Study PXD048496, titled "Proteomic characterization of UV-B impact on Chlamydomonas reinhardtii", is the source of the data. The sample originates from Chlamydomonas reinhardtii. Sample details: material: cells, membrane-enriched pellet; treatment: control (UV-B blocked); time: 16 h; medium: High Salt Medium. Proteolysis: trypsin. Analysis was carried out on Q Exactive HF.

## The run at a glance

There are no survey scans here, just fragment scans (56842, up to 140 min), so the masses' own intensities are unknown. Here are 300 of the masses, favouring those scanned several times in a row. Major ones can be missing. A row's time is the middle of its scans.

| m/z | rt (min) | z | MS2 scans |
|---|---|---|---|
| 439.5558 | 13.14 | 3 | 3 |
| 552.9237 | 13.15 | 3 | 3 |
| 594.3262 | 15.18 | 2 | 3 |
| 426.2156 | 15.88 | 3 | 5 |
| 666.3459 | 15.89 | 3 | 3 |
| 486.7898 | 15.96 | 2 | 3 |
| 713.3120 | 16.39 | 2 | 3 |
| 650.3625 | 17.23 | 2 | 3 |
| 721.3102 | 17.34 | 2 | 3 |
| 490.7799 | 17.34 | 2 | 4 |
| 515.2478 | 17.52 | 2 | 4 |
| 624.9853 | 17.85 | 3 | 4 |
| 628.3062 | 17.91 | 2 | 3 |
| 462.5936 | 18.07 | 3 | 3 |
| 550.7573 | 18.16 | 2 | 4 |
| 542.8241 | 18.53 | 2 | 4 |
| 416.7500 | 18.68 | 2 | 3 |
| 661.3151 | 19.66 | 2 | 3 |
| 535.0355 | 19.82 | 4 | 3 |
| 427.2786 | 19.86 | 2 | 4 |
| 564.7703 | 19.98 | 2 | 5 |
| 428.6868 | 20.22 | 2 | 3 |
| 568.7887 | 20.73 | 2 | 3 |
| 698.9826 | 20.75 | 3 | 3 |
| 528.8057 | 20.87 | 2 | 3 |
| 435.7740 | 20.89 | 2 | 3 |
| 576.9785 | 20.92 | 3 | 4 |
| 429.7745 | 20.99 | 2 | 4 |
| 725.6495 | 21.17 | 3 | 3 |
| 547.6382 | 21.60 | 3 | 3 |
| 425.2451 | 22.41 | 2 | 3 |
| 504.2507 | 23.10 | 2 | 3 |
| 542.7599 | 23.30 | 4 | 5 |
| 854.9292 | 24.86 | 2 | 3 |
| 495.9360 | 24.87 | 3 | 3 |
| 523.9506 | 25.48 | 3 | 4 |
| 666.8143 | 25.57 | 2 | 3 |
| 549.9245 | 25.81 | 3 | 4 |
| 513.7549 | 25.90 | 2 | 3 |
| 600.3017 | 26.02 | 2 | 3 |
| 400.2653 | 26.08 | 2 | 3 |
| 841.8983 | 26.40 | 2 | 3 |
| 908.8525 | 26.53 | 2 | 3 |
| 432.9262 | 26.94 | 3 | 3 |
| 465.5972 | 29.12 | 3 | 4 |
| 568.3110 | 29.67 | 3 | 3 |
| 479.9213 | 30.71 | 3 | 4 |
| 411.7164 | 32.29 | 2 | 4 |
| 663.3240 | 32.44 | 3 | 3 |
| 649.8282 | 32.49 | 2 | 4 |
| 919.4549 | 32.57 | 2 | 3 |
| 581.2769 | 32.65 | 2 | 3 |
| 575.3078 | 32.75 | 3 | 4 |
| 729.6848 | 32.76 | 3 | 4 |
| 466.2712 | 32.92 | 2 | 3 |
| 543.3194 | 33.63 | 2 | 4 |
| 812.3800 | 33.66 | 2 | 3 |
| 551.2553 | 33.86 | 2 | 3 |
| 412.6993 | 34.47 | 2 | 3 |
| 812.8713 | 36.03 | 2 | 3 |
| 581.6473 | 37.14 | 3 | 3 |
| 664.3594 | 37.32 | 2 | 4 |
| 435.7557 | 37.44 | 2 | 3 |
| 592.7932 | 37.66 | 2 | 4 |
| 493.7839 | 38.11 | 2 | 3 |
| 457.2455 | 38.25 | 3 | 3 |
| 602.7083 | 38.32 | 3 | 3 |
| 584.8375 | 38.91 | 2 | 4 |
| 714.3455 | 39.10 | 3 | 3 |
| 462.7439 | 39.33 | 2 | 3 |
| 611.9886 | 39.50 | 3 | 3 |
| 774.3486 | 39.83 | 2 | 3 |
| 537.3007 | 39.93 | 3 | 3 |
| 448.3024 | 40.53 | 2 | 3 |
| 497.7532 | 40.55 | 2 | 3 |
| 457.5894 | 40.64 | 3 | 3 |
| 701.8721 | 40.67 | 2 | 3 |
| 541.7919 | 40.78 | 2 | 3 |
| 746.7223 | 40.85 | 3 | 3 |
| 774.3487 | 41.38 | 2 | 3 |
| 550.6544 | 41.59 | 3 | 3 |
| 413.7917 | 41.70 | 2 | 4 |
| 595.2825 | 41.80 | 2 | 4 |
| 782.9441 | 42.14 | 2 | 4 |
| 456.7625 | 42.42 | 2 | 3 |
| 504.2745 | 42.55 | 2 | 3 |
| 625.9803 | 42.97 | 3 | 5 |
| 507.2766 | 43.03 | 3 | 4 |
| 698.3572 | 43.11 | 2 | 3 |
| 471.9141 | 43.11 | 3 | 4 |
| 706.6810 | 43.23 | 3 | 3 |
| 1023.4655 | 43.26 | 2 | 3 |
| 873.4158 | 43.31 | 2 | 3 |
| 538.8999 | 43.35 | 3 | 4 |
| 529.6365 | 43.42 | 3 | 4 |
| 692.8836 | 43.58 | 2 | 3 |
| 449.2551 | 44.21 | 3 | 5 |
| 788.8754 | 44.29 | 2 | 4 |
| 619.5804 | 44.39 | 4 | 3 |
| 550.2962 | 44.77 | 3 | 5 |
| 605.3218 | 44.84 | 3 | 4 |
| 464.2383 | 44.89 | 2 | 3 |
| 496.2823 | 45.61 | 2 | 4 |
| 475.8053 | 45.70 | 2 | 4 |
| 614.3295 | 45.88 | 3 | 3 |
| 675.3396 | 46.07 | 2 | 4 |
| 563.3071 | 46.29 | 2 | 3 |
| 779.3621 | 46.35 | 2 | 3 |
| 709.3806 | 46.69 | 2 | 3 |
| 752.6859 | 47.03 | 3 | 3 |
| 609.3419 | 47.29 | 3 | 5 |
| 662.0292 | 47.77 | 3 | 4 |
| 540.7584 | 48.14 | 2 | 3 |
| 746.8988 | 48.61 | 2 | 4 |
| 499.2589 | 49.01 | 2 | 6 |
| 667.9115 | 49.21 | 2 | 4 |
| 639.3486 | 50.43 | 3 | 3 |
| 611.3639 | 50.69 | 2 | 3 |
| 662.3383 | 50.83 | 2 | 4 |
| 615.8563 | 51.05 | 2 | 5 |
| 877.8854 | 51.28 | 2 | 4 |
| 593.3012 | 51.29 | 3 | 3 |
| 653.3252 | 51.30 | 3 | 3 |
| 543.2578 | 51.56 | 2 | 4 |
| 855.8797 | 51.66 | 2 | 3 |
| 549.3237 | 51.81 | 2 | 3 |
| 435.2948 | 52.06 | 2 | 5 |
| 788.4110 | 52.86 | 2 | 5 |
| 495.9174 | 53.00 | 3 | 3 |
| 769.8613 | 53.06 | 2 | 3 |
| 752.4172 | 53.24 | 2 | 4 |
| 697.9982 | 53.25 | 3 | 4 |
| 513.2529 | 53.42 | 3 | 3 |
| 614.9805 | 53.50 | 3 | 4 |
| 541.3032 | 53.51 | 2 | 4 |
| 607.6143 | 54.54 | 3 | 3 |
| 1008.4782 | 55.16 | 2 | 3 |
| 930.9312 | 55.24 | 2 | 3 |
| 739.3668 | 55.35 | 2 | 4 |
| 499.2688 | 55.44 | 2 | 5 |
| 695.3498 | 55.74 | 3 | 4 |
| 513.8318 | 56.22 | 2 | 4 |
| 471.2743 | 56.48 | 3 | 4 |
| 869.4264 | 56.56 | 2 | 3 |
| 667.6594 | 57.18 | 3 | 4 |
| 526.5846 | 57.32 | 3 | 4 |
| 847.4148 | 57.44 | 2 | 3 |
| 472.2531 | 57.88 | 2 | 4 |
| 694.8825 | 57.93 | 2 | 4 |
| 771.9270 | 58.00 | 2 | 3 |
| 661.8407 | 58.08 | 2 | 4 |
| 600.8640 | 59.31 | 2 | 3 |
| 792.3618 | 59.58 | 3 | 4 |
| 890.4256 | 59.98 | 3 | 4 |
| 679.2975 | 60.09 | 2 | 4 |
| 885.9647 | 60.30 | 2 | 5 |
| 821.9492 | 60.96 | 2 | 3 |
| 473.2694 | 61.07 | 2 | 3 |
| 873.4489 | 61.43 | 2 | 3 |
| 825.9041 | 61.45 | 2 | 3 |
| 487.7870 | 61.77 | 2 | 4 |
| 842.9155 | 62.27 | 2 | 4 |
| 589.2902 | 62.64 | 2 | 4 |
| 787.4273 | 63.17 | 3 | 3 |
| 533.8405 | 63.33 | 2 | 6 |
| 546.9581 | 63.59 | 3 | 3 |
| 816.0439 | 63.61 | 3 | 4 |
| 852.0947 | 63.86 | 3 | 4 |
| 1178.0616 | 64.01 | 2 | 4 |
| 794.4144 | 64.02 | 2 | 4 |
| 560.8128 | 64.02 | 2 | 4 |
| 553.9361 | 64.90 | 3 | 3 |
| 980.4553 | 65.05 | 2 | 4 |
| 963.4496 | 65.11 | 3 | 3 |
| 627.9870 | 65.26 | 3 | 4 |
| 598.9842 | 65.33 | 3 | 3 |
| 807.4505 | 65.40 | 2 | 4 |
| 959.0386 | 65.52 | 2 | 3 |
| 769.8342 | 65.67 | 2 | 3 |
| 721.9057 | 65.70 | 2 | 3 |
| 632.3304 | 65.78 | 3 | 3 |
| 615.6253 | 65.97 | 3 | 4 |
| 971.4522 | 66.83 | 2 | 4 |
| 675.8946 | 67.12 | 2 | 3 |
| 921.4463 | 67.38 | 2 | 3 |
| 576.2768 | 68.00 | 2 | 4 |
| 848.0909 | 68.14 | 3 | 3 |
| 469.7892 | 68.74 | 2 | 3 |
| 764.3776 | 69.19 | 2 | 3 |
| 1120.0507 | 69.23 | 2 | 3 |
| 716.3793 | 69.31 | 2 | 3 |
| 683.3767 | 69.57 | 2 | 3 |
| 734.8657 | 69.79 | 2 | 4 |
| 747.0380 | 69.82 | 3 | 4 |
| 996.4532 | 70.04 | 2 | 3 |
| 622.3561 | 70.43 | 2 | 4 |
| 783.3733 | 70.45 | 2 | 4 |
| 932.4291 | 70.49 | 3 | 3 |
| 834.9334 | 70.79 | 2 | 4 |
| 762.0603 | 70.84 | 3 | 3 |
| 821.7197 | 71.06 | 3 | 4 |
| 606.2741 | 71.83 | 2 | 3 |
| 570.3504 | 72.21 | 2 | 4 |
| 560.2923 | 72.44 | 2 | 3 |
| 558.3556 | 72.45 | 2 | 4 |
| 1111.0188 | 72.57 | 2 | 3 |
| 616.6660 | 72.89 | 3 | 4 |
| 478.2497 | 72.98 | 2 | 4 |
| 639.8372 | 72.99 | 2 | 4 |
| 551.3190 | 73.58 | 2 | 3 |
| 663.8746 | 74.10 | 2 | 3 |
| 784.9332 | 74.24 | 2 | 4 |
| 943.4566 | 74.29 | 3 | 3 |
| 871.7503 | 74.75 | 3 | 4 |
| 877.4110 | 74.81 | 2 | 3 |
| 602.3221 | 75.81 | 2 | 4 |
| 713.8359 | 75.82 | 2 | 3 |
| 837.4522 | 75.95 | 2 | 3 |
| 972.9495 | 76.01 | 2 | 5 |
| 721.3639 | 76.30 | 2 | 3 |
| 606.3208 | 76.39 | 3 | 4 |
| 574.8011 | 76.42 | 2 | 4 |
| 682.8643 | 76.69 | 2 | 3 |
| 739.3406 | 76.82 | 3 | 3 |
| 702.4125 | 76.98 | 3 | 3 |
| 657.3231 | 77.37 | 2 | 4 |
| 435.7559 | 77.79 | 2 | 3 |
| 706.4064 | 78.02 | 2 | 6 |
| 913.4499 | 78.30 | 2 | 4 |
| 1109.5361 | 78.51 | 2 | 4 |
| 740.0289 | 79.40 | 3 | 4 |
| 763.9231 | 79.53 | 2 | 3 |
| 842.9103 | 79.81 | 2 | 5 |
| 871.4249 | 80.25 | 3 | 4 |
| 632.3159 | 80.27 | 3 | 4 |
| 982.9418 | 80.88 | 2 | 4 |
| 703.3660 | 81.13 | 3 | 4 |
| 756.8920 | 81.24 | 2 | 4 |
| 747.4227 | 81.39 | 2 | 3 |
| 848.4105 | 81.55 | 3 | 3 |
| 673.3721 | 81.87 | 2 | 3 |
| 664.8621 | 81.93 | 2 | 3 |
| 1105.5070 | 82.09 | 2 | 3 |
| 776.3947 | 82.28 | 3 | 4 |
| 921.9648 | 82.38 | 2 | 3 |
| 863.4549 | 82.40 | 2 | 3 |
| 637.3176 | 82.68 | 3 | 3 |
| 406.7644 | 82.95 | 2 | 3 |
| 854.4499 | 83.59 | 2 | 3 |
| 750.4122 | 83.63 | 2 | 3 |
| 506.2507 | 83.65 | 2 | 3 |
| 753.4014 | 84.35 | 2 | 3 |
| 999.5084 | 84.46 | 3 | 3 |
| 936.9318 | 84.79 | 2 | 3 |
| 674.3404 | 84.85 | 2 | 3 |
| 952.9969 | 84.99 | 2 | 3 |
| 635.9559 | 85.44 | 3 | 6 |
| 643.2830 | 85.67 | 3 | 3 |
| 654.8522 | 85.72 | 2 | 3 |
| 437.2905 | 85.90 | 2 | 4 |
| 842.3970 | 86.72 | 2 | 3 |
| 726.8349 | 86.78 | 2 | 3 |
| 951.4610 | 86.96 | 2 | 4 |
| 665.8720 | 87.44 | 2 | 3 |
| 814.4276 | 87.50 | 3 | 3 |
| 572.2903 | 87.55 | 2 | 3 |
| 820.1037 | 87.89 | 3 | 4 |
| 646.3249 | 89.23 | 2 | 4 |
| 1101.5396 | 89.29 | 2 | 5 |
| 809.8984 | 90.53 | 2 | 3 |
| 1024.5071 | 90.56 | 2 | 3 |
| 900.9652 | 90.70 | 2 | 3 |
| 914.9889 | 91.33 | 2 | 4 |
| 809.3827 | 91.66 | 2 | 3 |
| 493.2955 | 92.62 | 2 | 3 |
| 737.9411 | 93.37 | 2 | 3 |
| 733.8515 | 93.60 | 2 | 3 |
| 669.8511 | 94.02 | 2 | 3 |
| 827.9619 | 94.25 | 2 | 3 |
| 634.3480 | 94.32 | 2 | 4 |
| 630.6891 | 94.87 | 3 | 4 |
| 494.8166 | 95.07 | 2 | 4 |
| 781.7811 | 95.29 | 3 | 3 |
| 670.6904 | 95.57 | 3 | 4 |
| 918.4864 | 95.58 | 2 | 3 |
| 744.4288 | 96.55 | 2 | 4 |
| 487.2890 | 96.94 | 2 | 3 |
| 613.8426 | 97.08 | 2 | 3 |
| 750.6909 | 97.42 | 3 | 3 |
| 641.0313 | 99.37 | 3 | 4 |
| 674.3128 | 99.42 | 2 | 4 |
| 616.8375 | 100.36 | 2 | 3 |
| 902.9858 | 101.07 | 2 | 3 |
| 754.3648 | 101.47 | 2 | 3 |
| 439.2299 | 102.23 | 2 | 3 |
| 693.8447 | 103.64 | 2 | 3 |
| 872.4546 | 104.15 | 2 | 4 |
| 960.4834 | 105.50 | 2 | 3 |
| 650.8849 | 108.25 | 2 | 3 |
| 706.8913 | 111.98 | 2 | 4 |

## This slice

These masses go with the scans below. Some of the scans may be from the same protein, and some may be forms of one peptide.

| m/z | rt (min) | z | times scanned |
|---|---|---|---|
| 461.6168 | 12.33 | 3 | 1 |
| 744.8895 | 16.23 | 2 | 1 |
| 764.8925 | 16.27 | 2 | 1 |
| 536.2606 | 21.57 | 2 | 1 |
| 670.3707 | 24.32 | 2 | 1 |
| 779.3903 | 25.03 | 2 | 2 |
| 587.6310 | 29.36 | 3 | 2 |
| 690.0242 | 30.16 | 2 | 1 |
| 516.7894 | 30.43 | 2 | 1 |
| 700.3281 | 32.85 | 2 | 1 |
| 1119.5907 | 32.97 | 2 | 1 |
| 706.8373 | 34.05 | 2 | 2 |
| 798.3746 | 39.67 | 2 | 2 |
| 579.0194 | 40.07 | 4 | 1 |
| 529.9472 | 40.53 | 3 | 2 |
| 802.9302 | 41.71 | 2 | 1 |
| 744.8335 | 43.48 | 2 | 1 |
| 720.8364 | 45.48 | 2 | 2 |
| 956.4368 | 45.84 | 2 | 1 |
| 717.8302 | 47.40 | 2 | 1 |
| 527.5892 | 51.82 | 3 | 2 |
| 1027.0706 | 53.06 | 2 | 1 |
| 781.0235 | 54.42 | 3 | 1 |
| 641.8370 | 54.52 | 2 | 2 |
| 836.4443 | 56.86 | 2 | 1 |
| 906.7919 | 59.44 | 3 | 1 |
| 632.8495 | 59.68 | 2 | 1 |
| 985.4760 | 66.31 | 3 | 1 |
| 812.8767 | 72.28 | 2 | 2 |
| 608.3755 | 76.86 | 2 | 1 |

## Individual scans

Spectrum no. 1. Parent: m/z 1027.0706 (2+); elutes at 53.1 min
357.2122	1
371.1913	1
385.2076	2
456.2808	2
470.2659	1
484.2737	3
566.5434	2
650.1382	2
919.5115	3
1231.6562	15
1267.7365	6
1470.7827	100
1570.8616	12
Annotation: [(357.2122, "a4"), (371.1913, "internal-GDVV"), (385.2076, "b4"), (456.2808, "a5"), (484.2737, "b5"), (919.5115, "b10"), (1231.6562, "y12"), (1470.7827, "y15")]
Hits:
1. LGDVVVPAAPSQVSTSVSAIR (fairly high)
Source protein: Peptidase M50 domain-containing protein (CHLRE_03g144164v5, A8J375)

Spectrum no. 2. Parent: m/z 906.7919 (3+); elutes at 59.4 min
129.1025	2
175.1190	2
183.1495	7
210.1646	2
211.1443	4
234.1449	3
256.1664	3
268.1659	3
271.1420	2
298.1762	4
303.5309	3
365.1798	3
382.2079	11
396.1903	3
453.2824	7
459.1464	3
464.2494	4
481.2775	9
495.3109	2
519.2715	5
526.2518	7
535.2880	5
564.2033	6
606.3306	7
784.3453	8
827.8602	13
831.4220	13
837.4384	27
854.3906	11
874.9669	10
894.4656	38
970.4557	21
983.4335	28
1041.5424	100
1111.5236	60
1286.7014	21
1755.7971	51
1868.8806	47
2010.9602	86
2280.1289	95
Annotation: [(129.1025, "y1-H2O"), (183.1495, "internal-PL-CO"), (211.1443, "internal-PL"), (234.1449, "y2"), (256.1664, "internal-AAL"), (268.1659, "internal-PLG"), (271.1420, "internal-GNV"), (382.2079, "internal-PLGN"), (481.2775, "internal-PLGNV"), (526.2518, "y4"), (854.3906, "y7"), (970.4557, "y18 2+"), (983.4335, "y8"), (1111.5236, "y9"), (1755.7971, "y16"), (1868.8806, "y17"), (2010.9602, "y19")]
Hits:
1. AGVPLGNVAALTGSDNAVKEAQEYESK (fairly high)
Source protein: Glucosamine/galactosamine-6-phosphate isomerase domain-containing protein (CHLRE_08g370650v5, A0A2K3DH97)

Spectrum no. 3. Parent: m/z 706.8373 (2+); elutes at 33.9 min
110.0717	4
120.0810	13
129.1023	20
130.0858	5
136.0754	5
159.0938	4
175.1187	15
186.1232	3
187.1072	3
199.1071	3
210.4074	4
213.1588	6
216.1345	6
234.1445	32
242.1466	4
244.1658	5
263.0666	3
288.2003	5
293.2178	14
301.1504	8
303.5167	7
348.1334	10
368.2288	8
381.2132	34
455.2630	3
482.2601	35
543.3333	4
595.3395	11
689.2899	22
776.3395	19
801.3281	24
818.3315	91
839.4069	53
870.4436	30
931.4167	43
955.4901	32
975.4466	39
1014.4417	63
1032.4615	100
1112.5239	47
Annotation: [(120.0810, "imm F"), (129.1023, "y1-H2O"), (130.0858, "y1-NH3"), (159.0938, "imm W"), (186.1232, "b2"), (216.1345, "y2-H2O"), (234.1445, "y2"), (301.1504, "b3"), (381.2132, "y3"), (482.2601, "y4"), (595.3395, "y5"), (689.2899, "b6"), (818.3315, "b7"), (839.4069, "y7"), (931.4167, "b8"), (1014.4417, "b9-H2O"), (1032.4615, "b9"), (1112.5239, "y9")]
Hits:
1. KGDSWDELTFSK (high)
Source protein: Pherophorin domain-containing protein (CHLRE_09g396100v5, A0A2K3DD77)

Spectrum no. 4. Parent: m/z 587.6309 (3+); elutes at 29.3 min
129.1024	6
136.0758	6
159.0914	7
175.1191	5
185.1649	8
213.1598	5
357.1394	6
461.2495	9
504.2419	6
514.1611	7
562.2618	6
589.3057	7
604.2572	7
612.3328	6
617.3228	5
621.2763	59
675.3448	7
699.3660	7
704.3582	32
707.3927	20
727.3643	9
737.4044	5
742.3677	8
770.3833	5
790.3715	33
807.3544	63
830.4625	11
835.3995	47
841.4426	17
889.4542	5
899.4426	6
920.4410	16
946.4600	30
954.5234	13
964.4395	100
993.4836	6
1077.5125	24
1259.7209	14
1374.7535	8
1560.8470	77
Annotation: [(159.0914, "imm W"), (175.1191, "y1"), (357.1394, "internal-PGSD"), (461.2495, "y4"), (604.2572, "y5-NH3"), (621.2763, "y5"), (807.3544, "y6"), (841.4426, "b9"), (920.4410, "y7"), (954.5234, "b10")]
Hits:
1. VKPGSDVSALWC[Carbamidomethyl]QTGR (fairly high)
Source protein: Hydroxyproline-rich cell wall protein (CHLRE_16g693600v5, A0A2K3CSD7)

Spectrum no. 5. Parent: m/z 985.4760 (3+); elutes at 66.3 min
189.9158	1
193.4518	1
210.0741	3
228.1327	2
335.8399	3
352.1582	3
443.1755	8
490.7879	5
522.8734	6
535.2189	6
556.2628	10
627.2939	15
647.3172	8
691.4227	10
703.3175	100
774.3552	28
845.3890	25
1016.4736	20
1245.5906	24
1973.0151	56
Annotation: [(228.1327, "b2"), (352.1582, "y7 2+"), (535.2189, "y5"), (703.3175, "y7"), (774.3552, "y8"), (845.3890, "y9")]
Hits:
1. INSATTTALPGNTVC[Carbamidomethyl]FGFSAVAAPAGNC[Carbamidomethyl]GK (low)
Source protein: Pherophorin domain-containing protein (CHLRE_09g396100v5, A0A2K3DD77), if the peptide is right

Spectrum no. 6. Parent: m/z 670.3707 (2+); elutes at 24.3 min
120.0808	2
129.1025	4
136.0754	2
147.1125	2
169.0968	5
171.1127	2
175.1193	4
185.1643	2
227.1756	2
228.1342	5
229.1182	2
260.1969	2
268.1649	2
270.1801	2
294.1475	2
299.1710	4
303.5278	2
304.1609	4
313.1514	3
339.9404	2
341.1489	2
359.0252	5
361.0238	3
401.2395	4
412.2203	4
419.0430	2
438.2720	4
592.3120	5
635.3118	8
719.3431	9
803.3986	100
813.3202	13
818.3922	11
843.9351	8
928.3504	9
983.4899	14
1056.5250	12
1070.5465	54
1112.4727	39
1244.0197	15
Annotation: [(169.0968, "internal-PA"), (171.1127, "b2"), (175.1193, "y1"), (268.1649, "internal-VPA"), (270.1801, "b3"), (438.2720, "b5"), (635.3118, "y7"), (803.3986, "y9"), (1070.5465, "y12")]
Hits:
1. GLVPAVPASASASGR (fairly high)
Source protein: Uncharacterized protein (CHLRE_03g149150v5, A0A2K3DVL4)
Likely co-fragmented peptide: VQALDFSC[Carbamidomethyl]DER (2+), giving b2 228.1342, b3 299.1710, y2 304.1609, y6 813.3202, y7 928.3504, y9 1112.4727

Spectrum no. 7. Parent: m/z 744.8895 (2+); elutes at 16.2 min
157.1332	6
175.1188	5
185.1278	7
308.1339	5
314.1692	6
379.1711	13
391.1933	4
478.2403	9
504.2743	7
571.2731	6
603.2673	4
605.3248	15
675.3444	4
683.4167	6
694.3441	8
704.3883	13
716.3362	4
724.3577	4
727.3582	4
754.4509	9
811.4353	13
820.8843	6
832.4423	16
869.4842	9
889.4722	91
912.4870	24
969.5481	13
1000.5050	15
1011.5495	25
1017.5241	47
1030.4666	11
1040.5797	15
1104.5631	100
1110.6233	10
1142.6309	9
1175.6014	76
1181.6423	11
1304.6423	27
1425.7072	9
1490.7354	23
Annotation: [(157.1332, "a2"), (175.1188, "y1"), (185.1278, "b2"), (314.1692, "b3"), (391.1933, "y3"), (504.2743, "y4"), (605.3248, "y5"), (704.3883, "y6"), (832.4423, "y7"), (889.4722, "y8"), (1000.5050, "y9-NH3"), (1017.5241, "y9"), (1104.5631, "y10"), (1175.6014, "y11"), (1304.6423, "y12")]
Hits:
1. ALEASQGQVTLSER (high)
Source protein: Kinesin associated protein (KAP, Q5G8B9)

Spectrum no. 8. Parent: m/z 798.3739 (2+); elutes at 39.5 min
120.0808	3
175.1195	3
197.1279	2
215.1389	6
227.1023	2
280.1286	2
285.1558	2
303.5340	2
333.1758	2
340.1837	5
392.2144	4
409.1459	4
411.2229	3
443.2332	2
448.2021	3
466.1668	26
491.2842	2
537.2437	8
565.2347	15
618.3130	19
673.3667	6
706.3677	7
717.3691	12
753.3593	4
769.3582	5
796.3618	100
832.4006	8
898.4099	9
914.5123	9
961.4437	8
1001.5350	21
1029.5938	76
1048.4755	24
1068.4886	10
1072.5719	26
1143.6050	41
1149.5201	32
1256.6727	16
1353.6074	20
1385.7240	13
Annotation: [(120.0808, "imm F"), (215.1389, "a2"), (333.1758, "y3"), (448.2021, "y4"), (618.3130, "y6"), (717.3691, "y7"), (832.4006, "y8"), (961.4437, "y9"), (1048.4755, "y10"), (1149.5201, "y11"), (1353.6074, "y13")]
Hits:
1. EIGFTSEDVGLDADK (high)
Source protein: S-adenosylmethionine synthase (METM, A8HYU5)
Likely co-fragmented peptide: LPELAASQLSGSAPVR (2+), giving y1 175.1195, b3 340.1837, y10 1001.5350, y11 1072.5719, y12 1143.6050, y14 1385.7240

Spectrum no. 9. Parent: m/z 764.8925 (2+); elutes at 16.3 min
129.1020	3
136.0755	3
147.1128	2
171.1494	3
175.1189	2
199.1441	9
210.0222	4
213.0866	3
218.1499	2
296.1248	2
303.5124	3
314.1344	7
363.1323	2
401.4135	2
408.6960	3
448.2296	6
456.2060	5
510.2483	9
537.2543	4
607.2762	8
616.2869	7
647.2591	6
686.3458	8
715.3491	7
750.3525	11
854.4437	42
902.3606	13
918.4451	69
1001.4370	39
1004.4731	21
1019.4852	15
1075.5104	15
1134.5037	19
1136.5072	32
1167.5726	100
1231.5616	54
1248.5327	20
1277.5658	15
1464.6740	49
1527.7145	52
Annotation: [(171.1494, "a2"), (175.1189, "y1"), (199.1441, "b2"), (296.1248, "internal-PDT-H2O"), (314.1344, "internal-PDT"), (363.1323, "internal-GAM[Oxidation]S"), (510.2483, "y11 2+"), (607.2762, "y13-H2O 2+"), (616.2869, "y13 2+"), (715.3491, "y15 2+"), (750.3525, "y8"), (854.4437, "y10-CH4SO"), (918.4451, "y10"), (1019.4852, "y11"), (1134.5037, "y12"), (1167.5726, "y13-CH4SO"), (1231.5616, "y13")]
Hits:
1. VVVPDTPAGAM[Oxidation]SAAAR (high)
Source protein: Peptidase M50 domain-containing protein (CHLRE_03g144164v5, A8J375)

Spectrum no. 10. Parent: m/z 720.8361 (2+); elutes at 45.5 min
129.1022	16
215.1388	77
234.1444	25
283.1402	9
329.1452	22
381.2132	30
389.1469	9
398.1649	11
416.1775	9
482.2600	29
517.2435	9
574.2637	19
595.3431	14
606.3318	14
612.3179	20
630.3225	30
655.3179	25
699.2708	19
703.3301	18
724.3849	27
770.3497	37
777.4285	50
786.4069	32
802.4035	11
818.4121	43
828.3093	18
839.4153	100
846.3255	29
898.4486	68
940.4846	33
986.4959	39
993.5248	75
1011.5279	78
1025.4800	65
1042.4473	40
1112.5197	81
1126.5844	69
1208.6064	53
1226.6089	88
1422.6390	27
Relative to scan 3, this peptide measures about 28.00 Da heavier. The peaks in common include scan 3's y2, y3, y4, y5, y7 and y9. Moved by the same mass: scan 3's b3 to 329.1452, b7 to 846.3255.
Annotation: [(129.1022, "a1"), (234.1444, "y2"), (329.1452, "b3"), (381.2132, "y3"), (389.1469, "internal-DSW"), (398.1649, "b4-H2O"), (416.1775, "b4"), (482.2600, "y4"), (595.3431, "y5"), (699.2708, "b6-H2O"), (724.3849, "y6"), (828.3093, "b7-H2O"), (839.4153, "y7"), (846.3255, "b7"), (1042.4473, "b9-H2O"), (1112.5197, "y9")]
Hits:
1. [Formyl]-KGDSWDELTFSK (medium)
Source protein: Pherophorin domain-containing protein (CHLRE_09g396100v5, A0A2K3DD77), if the peptide is right

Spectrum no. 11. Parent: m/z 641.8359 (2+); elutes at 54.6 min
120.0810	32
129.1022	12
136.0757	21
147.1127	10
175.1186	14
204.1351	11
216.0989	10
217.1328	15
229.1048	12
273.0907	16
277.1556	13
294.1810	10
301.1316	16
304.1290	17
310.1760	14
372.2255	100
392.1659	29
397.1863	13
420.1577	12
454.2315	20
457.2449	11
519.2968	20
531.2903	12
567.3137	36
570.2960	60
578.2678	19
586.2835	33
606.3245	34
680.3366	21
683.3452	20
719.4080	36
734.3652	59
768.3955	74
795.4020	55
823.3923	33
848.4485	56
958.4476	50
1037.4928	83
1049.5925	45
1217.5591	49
Annotation: [(120.0810, "imm F"), (129.1022, "y1-H2O"), (147.1127, "y1"), (204.1351, "y2"), (304.1290, "b3-H2O"), (372.2255, "y4"), (519.2968, "y5"), (606.3245, "y6"), (719.4080, "y7"), (848.4485, "y8")]
Hits:
1. FSSLEISFPAGK (high)
Source protein: Lumazine-binding domain-containing protein (CHLRE_06g296600v5, A8IPC9)

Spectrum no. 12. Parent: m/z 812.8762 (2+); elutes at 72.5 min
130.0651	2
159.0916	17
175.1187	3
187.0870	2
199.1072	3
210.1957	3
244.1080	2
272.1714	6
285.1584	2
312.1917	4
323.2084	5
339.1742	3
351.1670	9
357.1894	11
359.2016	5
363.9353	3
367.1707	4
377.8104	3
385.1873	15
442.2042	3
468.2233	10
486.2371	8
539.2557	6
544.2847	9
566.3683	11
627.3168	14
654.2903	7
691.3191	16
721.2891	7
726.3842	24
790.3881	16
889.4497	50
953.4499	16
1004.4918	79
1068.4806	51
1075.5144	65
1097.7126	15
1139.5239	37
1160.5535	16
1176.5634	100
Annotation: [(159.0916, "imm W"), (175.1187, "y1"), (199.1072, "b2"), (272.1714, "y2"), (357.1894, "a3"), (359.2016, "y3"), (385.1873, "b3"), (468.2233, "b4-H2O"), (486.2371, "b4"), (539.2557, "b5-H2O"), (544.2847, "y5"), (627.3168, "y6-CH4SO"), (654.2903, "b6-H2O"), (691.3191, "y6"), (726.3842, "y7-CH4SO"), (790.3881, "y7"), (889.4497, "y8-CH4SO"), (953.4499, "y8"), (1068.4806, "y9"), (1075.5144, "y10-CH4SO"), (1139.5239, "y10"), (1176.5634, "y11-CH4SO")]
Hits:
1. [Formyl]-LGWTADYVM[Oxidation]ANSPR (medium)
Source protein: Pherophorin domain-containing protein (CHLRE_09g396100v5, A0A2K3DD77), if the peptide is right

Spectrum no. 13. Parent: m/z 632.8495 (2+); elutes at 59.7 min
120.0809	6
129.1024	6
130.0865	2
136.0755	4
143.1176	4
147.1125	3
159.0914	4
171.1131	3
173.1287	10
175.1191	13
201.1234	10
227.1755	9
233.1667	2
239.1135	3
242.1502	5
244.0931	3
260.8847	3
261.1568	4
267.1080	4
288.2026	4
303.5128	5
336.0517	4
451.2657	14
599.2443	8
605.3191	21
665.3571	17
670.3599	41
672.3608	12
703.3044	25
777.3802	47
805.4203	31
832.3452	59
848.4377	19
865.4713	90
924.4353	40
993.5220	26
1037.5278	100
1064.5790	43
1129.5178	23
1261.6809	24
Annotation: [(136.0755, "imm Y"), (173.1287, "a2"), (175.1191, "y1"), (201.1234, "b2"), (451.2657, "y3"), (665.3571, "y5"), (848.4377, "y7-NH3"), (865.4713, "y7"), (993.5220, "y8"), (1064.5790, "y9")]
Hits:
1. SLAQSLVDIYR (high)
Source protein: Mitochondrial carrier protein (CHLRE_03g200543v5, A0A2K3DZJ4)

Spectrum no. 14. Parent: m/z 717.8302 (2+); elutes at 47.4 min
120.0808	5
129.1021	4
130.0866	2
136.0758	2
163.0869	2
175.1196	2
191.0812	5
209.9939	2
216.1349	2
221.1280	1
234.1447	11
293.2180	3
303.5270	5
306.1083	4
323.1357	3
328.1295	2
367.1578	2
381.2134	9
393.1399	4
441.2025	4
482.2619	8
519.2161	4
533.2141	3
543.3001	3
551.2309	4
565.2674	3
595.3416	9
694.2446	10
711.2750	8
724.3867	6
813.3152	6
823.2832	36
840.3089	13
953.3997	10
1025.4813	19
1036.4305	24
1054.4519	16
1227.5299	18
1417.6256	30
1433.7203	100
Against scan 3, the neutral mass is about 21.99 Da heavier. Shared peaks include that scan's y2, y3, y4 and y5. Moved by the same mass: scan 3's b3 to 323.1357, b6 to 711.2750, b7 to 840.3089, b8 to 953.3997, b9 to 1054.4519.
Annotation: [(120.0808, "imm F"), (129.1021, "y1-H2O"), (130.0866, "y1-NH3"), (216.1349, "y2-H2O"), (234.1447, "y2"), (306.1083, "b3-NH3"), (323.1357, "b3"), (381.2134, "y3"), (393.1399, "b4-NH3"), (482.2619, "y4"), (519.2161, "b9-NH3 2+"), (595.3416, "y5"), (694.2446, "b6-NH3"), (711.2750, "b6"), (724.3867, "y6"), (823.2832, "b7-NH3"), (840.3089, "b7"), (953.3997, "b8"), (1025.4813, "y8"), (1036.4305, "b9-H2O"), (1054.4519, "b9")]
Hits:
1. KGDSWDELTFSK with a sodium ion in place of a proton (+21.982 Da); the site is not settled (fairly high)
Source protein: Pherophorin domain-containing protein (CHLRE_09g396100v5, A0A2K3DD77)

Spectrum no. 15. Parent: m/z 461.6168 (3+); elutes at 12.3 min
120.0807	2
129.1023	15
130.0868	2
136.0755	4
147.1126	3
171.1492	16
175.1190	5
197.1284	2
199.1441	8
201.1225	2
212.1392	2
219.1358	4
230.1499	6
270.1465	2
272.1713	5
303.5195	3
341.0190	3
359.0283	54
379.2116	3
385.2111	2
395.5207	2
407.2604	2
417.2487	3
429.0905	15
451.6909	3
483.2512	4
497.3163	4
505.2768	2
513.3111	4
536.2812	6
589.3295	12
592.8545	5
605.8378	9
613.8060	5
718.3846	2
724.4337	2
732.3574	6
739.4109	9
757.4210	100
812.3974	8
Annotation: [(129.1023, "y1-H2O"), (130.0868, "y1-NH3"), (147.1126, "y1"), (171.1492, "a2"), (199.1441, "b2"), (201.1225, "internal-VT"), (212.1392, "internal-TK-H2O"), (230.1499, "internal-TK"), (270.1465, "internal-PAT"), (379.2116, "y9 2+"), (417.2487, "y5"), (589.3295, "y7"), (592.8545, "y13 2+"), (739.4109, "y9-H2O"), (757.4210, "y9")]
Hits:
1. VVVVTKPATAAAAGK (fairly high)
Source protein: RNA helicase (CHLRE_12g540200v5, A0A2K3D6Z4)

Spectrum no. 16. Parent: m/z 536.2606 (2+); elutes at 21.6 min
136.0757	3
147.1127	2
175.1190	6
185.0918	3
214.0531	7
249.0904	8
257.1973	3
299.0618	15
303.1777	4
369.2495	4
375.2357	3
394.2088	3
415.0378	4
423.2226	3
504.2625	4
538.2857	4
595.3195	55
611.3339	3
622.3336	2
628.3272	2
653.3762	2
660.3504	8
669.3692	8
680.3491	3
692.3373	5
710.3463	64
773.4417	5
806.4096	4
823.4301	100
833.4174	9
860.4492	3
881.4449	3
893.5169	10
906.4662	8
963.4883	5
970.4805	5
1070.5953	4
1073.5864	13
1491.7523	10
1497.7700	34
Annotation: [(136.0757, "imm Y"), (175.1190, "y1"), (185.0918, "b2-CH4SO"), (249.0904, "b2"), (375.2357, "y3"), (504.2625, "parent-CH4SO 2+"), (595.3195, "y5"), (692.3373, "y6-H2O"), (710.3463, "y6"), (806.4096, "y7-NH3"), (823.4301, "y7"), (906.4662, "y8-CH4SO")]
Hits:
1. TM[Oxidation]IN[Deamidated]GYSIR (high)
Source protein: Pherophorin domain-containing protein (CHLRE_09g396100v5, A0A2K3DD77)

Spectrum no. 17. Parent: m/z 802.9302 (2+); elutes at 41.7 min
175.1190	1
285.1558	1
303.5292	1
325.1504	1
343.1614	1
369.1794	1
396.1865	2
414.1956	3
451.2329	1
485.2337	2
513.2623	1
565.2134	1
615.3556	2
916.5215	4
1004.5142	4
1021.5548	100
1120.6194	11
Annotation: [(175.1190, "y1"), (285.1558, "internal-AAAA"), (325.1504, "b4-H2O"), (343.1614, "b4"), (396.1865, "b5-H2O"), (414.1956, "b5"), (485.2337, "b6"), (1004.5142, "y9-NH3"), (1021.5548, "y9"), (1120.6194, "y10")]
Hits:
1. EAAAAAVPAGPQPLWR (fairly high)
Source protein: Uncharacterized protein (CHLRE_11g469150v5, A8JC54)

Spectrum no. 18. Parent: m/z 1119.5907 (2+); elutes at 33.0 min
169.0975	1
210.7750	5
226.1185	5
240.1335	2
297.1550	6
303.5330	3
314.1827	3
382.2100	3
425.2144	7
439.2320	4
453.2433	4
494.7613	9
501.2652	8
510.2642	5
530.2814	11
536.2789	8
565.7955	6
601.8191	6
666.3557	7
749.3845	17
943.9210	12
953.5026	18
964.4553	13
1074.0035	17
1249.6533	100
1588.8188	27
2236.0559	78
Annotation: no assignments
Hits: unassigned
Some peaks fit a peptide that may have been co-isolated: APAGAAAPAAPAAAAAAAPQAQPAAVPQAPAAAAAPAADK (3+), giving b2 169.0975, b3 240.1335, b4 297.1550, b6 439.2320, y5 501.2652, b7 510.2642, y11 953.5026, y14 1249.6533

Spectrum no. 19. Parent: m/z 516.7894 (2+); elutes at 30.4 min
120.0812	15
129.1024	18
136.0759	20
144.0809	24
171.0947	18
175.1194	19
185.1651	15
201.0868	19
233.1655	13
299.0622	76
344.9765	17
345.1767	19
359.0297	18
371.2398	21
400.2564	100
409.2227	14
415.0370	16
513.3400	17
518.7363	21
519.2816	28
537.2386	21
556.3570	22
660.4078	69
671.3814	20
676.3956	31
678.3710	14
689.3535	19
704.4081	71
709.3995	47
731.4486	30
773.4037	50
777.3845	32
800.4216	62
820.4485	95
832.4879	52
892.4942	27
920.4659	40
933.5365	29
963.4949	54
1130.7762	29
Annotation: [(120.0812, "imm F"), (129.1024, "y1-H2O"), (201.0868, "b2"), (400.2564, "y4"), (513.3400, "y5"), (660.4078, "y6"), (731.4486, "y7"), (832.4879, "y8")]
Hits:
1. AETAFLPGVK (high)
Source protein: Peptidase M50 domain-containing protein (CHLRE_03g144164v5, A8J375)

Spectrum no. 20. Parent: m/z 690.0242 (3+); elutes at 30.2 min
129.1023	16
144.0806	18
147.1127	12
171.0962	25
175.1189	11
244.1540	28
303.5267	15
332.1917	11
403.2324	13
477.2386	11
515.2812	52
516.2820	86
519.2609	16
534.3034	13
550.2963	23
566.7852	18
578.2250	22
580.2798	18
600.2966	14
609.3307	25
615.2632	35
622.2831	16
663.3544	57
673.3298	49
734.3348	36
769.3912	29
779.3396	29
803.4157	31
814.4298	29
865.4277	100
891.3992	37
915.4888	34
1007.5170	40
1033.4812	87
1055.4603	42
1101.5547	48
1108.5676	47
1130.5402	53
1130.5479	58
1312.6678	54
Annotation: [(129.1023, "y1-H2O"), (147.1127, "y1"), (332.1917, "y3"), (403.2324, "y4"), (519.2609, "b6"), (550.2963, "y5"), (566.7852, "b14 2+"), (803.4157, "b10")]
Hits:
1. VPHGAGLGGGSGNAATTLFAANK (fairly high)
Source protein: GHMP kinase N-terminal domain-containing protein (CHLRE_02g145050v5, A8J0V1)

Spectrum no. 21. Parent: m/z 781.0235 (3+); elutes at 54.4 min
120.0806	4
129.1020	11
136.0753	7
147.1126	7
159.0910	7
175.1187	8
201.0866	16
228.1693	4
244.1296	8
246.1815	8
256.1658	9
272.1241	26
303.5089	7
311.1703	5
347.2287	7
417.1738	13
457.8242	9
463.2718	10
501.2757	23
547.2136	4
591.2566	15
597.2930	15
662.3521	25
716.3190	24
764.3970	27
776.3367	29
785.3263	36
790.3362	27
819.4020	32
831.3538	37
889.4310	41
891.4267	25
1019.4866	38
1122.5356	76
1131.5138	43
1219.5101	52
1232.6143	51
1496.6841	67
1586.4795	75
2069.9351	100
Annotation: [(120.0806, "imm F"), (129.1020, "y1-H2O"), (136.0753, "imm Y"), (147.1126, "y1"), (159.0910, "imm W"), (201.0866, "b2"), (228.1693, "y2-H2O"), (244.1296, "a3"), (246.1815, "y2"), (272.1241, "b3"), (347.2287, "y3"), (417.1738, "b4-H2O"), (662.3521, "y5"), (776.3367, "b7"), (831.3538, "b15-H2O 2+"), (1219.5101, "b11"), (2069.9351, "y17")]
Hits:
1. [Formyl]-TAAYGHFGRDDPDFTWETVK (very low)
Source protein: S-adenosylmethionine synthase (METM, A8HYU5), if the peptide is right

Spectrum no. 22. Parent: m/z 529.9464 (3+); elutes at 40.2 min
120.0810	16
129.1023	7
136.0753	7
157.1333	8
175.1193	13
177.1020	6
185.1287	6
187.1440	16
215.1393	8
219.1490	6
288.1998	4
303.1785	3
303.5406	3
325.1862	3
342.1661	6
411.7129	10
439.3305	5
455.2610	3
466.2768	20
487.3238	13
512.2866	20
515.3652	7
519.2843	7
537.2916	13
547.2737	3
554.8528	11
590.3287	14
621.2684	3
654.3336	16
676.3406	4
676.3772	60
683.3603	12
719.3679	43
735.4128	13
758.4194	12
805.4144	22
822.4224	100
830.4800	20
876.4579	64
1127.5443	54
Annotation: [(120.0810, "imm F"), (175.1193, "y1"), (187.1440, "a2"), (215.1393, "b2"), (411.7129, "y7 2+"), (654.3336, "y5"), (822.4224, "y7")]
Hits:
1. TIFVTGFPANVHER (fairly high)
Source protein: RRM domain-containing protein (CHLRE_15g643703v5, A0A2K3CX03)

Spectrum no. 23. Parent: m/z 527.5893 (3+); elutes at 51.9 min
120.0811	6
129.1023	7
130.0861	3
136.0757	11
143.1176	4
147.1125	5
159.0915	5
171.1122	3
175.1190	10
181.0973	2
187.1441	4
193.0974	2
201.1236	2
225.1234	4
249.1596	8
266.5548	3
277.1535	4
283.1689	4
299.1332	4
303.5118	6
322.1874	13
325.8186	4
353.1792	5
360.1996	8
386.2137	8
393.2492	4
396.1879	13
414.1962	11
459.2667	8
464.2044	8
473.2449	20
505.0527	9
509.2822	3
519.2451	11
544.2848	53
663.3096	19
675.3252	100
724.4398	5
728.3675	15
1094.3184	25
Annotation: [(136.0757, "imm Y"), (143.1176, "a2"), (159.0915, "imm W"), (171.1122, "b2"), (175.1190, "y1"), (299.1332, "internal-NSP"), (473.2449, "y4"), (544.2848, "y5"), (675.3252, "y6")]
Hits:
1. LGWTADYVMANSPR (fairly high)
Source protein: Pherophorin domain-containing protein (CHLRE_09g396100v5, A0A2K3DD77)

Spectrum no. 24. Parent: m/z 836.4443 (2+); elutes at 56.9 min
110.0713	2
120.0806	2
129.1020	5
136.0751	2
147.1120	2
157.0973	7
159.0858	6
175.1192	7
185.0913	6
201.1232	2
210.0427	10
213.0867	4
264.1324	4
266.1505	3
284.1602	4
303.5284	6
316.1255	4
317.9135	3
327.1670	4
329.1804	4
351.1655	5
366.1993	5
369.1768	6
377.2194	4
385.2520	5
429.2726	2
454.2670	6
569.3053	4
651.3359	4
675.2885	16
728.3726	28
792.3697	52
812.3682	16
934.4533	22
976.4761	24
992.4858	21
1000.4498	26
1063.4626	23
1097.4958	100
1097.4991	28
Annotation: [(129.1020, "y1-H2O"), (147.1120, "y1"), (157.0973, "a2"), (185.0913, "b2"), (201.1232, "y2-NH3"), (264.1324, "b3-H2O"), (351.1655, "b4-H2O"), (369.1768, "b4"), (728.3726, "y7-CH4SO"), (792.3697, "y7")]
Hits:
1. SPPSITLALPVM[Oxidation]C[Carbamidomethyl]AAK (fairly high)
Source protein: Glucosamine/galactosamine-6-phosphate isomerase domain-containing protein (CHLRE_08g370650v5, A0A2K3DH97)

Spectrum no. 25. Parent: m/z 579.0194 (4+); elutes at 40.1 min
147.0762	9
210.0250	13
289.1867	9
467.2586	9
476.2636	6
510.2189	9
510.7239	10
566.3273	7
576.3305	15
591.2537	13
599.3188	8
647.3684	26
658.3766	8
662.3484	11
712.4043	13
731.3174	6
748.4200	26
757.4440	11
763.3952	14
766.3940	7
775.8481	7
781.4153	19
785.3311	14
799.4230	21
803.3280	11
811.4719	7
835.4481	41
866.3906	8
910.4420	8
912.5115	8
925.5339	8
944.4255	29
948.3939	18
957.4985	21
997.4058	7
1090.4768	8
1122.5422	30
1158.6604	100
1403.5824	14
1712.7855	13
Annotation: [(662.3484, "y5"), (763.3952, "y6"), (944.4255, "b9-NH3"), (1122.5422, "y9"), (1403.5824, "b13"), (1712.7855, "y14")]
Hits:
1. TAAYGHFGRDDPDFTWETVK (fairly high)
Source protein: S-adenosylmethionine synthase (METM, A8HYU5)

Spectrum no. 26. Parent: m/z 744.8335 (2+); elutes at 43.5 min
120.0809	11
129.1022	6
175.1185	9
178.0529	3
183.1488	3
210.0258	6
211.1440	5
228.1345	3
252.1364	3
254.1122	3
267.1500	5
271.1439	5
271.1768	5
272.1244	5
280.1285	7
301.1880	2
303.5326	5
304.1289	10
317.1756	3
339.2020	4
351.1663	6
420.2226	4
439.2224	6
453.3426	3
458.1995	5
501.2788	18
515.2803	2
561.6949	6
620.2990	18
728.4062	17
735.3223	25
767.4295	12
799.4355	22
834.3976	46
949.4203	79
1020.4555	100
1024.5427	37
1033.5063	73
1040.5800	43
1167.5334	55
Annotation: [(120.0809, "imm F"), (175.1185, "y1"), (254.1122, "internal-AEA-H2O"), (272.1244, "internal-AEA"), (304.1289, "b3-H2O"), (420.2226, "y4"), (620.2990, "y6"), (735.3223, "y7"), (834.3976, "y8"), (949.4203, "y9"), (1020.4555, "y10"), (1167.5334, "y11")]
Hits:
1. SSFFADVDAEASSR (high)
Source protein: Protein TIC 40, chloroplastic (CHLRE_12g508000v5, A0A2K3D2S0)

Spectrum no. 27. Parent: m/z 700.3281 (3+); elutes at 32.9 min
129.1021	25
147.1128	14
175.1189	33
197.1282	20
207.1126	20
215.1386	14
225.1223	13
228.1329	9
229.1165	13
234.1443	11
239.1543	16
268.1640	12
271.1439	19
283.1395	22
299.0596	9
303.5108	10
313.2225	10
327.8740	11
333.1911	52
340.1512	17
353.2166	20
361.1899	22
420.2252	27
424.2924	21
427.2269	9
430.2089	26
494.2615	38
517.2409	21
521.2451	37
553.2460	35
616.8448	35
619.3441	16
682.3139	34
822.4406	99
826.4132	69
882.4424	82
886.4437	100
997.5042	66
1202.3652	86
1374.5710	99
Annotation: no assignments
Hits: no peptide assigned

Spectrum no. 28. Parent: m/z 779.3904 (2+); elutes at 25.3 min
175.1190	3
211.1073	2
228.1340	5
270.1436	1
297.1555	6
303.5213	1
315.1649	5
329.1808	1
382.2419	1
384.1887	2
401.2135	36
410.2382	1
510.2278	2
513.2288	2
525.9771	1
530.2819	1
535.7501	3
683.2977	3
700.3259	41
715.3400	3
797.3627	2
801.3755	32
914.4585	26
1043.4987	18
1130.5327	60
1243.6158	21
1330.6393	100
Annotation: [(175.1190, "y1"), (211.1073, "b2-NH3"), (228.1340, "b2"), (297.1555, "b3-H2O"), (315.1649, "b3"), (329.1808, "internal-QSL"), (384.1887, "y3-NH3"), (401.2135, "y3"), (410.2382, "b4-H2O"), (683.2977, "y6-NH3"), (700.3259, "y6"), (801.3755, "y7"), (914.4585, "y8"), (1043.4987, "y9"), (1130.5327, "y10"), (1243.6158, "y11"), (1330.6393, "y12")]
Hits:
1. VQSLSELTPSDPER (high)
Source protein: K Homology domain-containing protein (CHLRE_16g672750v5, A8J3F8)

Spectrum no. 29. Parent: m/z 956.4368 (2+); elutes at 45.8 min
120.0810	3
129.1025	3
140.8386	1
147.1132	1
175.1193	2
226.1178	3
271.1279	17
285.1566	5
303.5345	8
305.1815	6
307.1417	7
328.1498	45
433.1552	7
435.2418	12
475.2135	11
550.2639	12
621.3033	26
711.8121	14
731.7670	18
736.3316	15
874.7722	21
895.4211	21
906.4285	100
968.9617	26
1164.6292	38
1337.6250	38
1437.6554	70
Annotation: [(120.0810, "imm F"), (129.1025, "y1-H2O"), (147.1132, "y1"), (271.1279, "b2"), (307.1417, "y2"), (328.1498, "b3"), (433.1552, "internal-TSED"), (435.2418, "y3"), (475.2135, "b4"), (550.2639, "y4"), (621.3033, "y5"), (736.3316, "y6"), (906.4285, "y8"), (1437.6554, "y13")]
Hits:
1. [Formyl]-EIGFTSEDVGLDADKC[Carbamidomethyl]K (fairly high)
Source protein: S-adenosylmethionine synthase (METM, A8HYU5)

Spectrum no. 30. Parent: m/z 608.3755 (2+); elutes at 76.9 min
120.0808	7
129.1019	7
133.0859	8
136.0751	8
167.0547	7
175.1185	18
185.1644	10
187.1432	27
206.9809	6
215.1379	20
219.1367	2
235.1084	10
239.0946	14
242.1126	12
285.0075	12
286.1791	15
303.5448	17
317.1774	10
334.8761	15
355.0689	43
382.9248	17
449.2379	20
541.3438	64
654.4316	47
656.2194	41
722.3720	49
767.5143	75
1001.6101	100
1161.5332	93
Annotation: [(136.0751, "imm Y"), (175.1185, "y1"), (187.1432, "a2"), (215.1379, "b2"), (235.1084, "internal-AY"), (286.1791, "b3"), (449.2379, "b4"), (541.3438, "y5"), (654.4316, "y6"), (767.5143, "y7"), (1001.6101, "y9")]
Hits:
1. TLAYLLPGLVR (high)
Source protein: RNA helicase (CHLRE_12g540200v5, A0A2K3D6Z4)

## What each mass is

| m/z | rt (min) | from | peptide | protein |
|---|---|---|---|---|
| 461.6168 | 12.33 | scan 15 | VVVVTKPATAAAAGK | RNA helicase (A0A2K3D6Z4) |
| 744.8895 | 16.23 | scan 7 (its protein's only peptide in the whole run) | ALEASQGQVTLSER | KAP (rests on one peptide) |
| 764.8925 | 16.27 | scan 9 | VVVPDTPAGAM[Oxidation]SAAAR | Peptidase M50 domain-containing protein (A8J375) |
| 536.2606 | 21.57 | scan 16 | TM[Oxidation]IN[Deamidated]GYSIR | Pherophorin domain-containing protein (A0A2K3DD77) |
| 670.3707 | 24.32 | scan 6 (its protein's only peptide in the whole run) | GLVPAVPASASASGR | Uncharacterized protein (A0A2K3DVL4) (rests on one peptide) |
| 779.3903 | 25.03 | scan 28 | VQSLSELTPSDPER | K Homology domain-containing protein (A8J3F8) |
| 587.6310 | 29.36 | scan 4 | VKPGSDVSALWC[Carbamidomethyl]QTGR | Hydroxyproline-rich cell wall protein (A0A2K3CSD7) |
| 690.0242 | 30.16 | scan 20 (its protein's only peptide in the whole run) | VPHGAGLGGGSGNAATTLFAANK | GHMP kinase N-terminal domain-containing protein (A8J0V1) (rests on one peptide) |
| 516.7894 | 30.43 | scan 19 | AETAFLPGVK | Peptidase M50 domain-containing protein (A8J375) |
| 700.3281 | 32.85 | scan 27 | unassigned | - |
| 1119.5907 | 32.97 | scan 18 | unassigned | - |
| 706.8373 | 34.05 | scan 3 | KGDSWDELTFSK | Pherophorin domain-containing protein (A0A2K3DD77) |
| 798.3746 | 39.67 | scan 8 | EIGFTSEDVGLDADK | METM |
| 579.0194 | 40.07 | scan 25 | TAAYGHFGRDDPDFTWETVK | METM |
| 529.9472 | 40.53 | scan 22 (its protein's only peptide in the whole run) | TIFVTGFPANVHER | RRM domain-containing protein (A0A2K3CX03) (rests on one peptide) |
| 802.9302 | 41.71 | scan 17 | EAAAAAVPAGPQPLWR | Uncharacterized protein (A8JC54) |
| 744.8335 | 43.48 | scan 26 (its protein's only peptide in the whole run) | SSFFADVDAEASSR | Protein TIC 40, chloroplastic (A0A2K3D2S0) (rests on one peptide) |
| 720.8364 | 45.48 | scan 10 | [Formyl]-KGDSWDELTFSK (uncertain) | Pherophorin domain-containing protein (A0A2K3DD77), if the peptide is right |
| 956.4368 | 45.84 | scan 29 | [Formyl]-EIGFTSEDVGLDADKC[Carbamidomethyl]K | METM |
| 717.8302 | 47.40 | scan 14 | KGDSWDELTFSK with a sodium ion in place of a proton (+21.982 Da); the site is not settled | Pherophorin domain-containing protein (A0A2K3DD77) |
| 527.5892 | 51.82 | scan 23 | LGWTADYVMANSPR | Pherophorin domain-containing protein (A0A2K3DD77) |
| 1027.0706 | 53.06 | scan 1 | LGDVVVPAAPSQVSTSVSAIR | Peptidase M50 domain-containing protein (A8J375) |
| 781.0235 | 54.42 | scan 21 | [Formyl]-TAAYGHFGRDDPDFTWETVK (only a guess) | METM, if the peptide is right |
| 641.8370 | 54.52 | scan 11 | FSSLEISFPAGK | Lumazine-binding domain-containing protein (A8IPC9) |
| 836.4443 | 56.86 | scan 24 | SPPSITLALPVM[Oxidation]C[Carbamidomethyl]AAK | Glucosamine/galactosamine-6-phosphate isomerase domain-containing protein (A0A2K3DH97) |
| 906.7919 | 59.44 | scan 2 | AGVPLGNVAALTGSDNAVKEAQEYESK | Glucosamine/galactosamine-6-phosphate isomerase domain-containing protein (A0A2K3DH97) |
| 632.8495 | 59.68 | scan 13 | SLAQSLVDIYR | Mitochondrial carrier protein (A0A2K3DZJ4) |
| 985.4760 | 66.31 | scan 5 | INSATTTALPGNTVC[Carbamidomethyl]FGFSAVAAPAGNC[Carbamidomethyl]GK (uncertain) | Pherophorin domain-containing protein (A0A2K3DD77), if the peptide is right |
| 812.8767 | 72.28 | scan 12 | [Formyl]-LGWTADYVM[Oxidation]ANSPR (uncertain) | Pherophorin domain-containing protein (A0A2K3DD77), if the peptide is right |
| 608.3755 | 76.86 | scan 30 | TLAYLLPGLVR | RNA helicase (A0A2K3D6Z4) |

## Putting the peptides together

- Scans 1, 9 and 19: 3 peptides of Peptidase M50 domain-containing protein (CHLRE_03g144164v5, A8J375). These scans cover residues 249-274 and 286-306 of its 504 residues.
- Scans 2 and 24: 2 peptides of Glucosamine/galactosamine-6-phosphate isomerase domain-containing protein (CHLRE_08g370650v5, A0A2K3DH97). These scans cover residues 169-195 and 255-270 of its 345 residues.
- Scans 3, 14, 16 and 23: 3 peptides of Pherophorin domain-containing protein (CHLRE_09g396100v5, A0A2K3DD77). These scans cover residues 86-94 and 109-134 of its 175 residues. Scans 5, 10 and 12 may belong here too.
- Scans 8, 25 and 29: 3 peptides of S-adenosylmethionine synthase (METM, A8HYU5). These scans cover residues 78-94 and 368-387 of its 390 residues. Scan 21 may belong here too.
- Scans 15 and 30: 2 peptides of RNA helicase (CHLRE_12g540200v5, A0A2K3D6Z4). These scans cover residues 233-243 and 885-899 of its 1117 residues.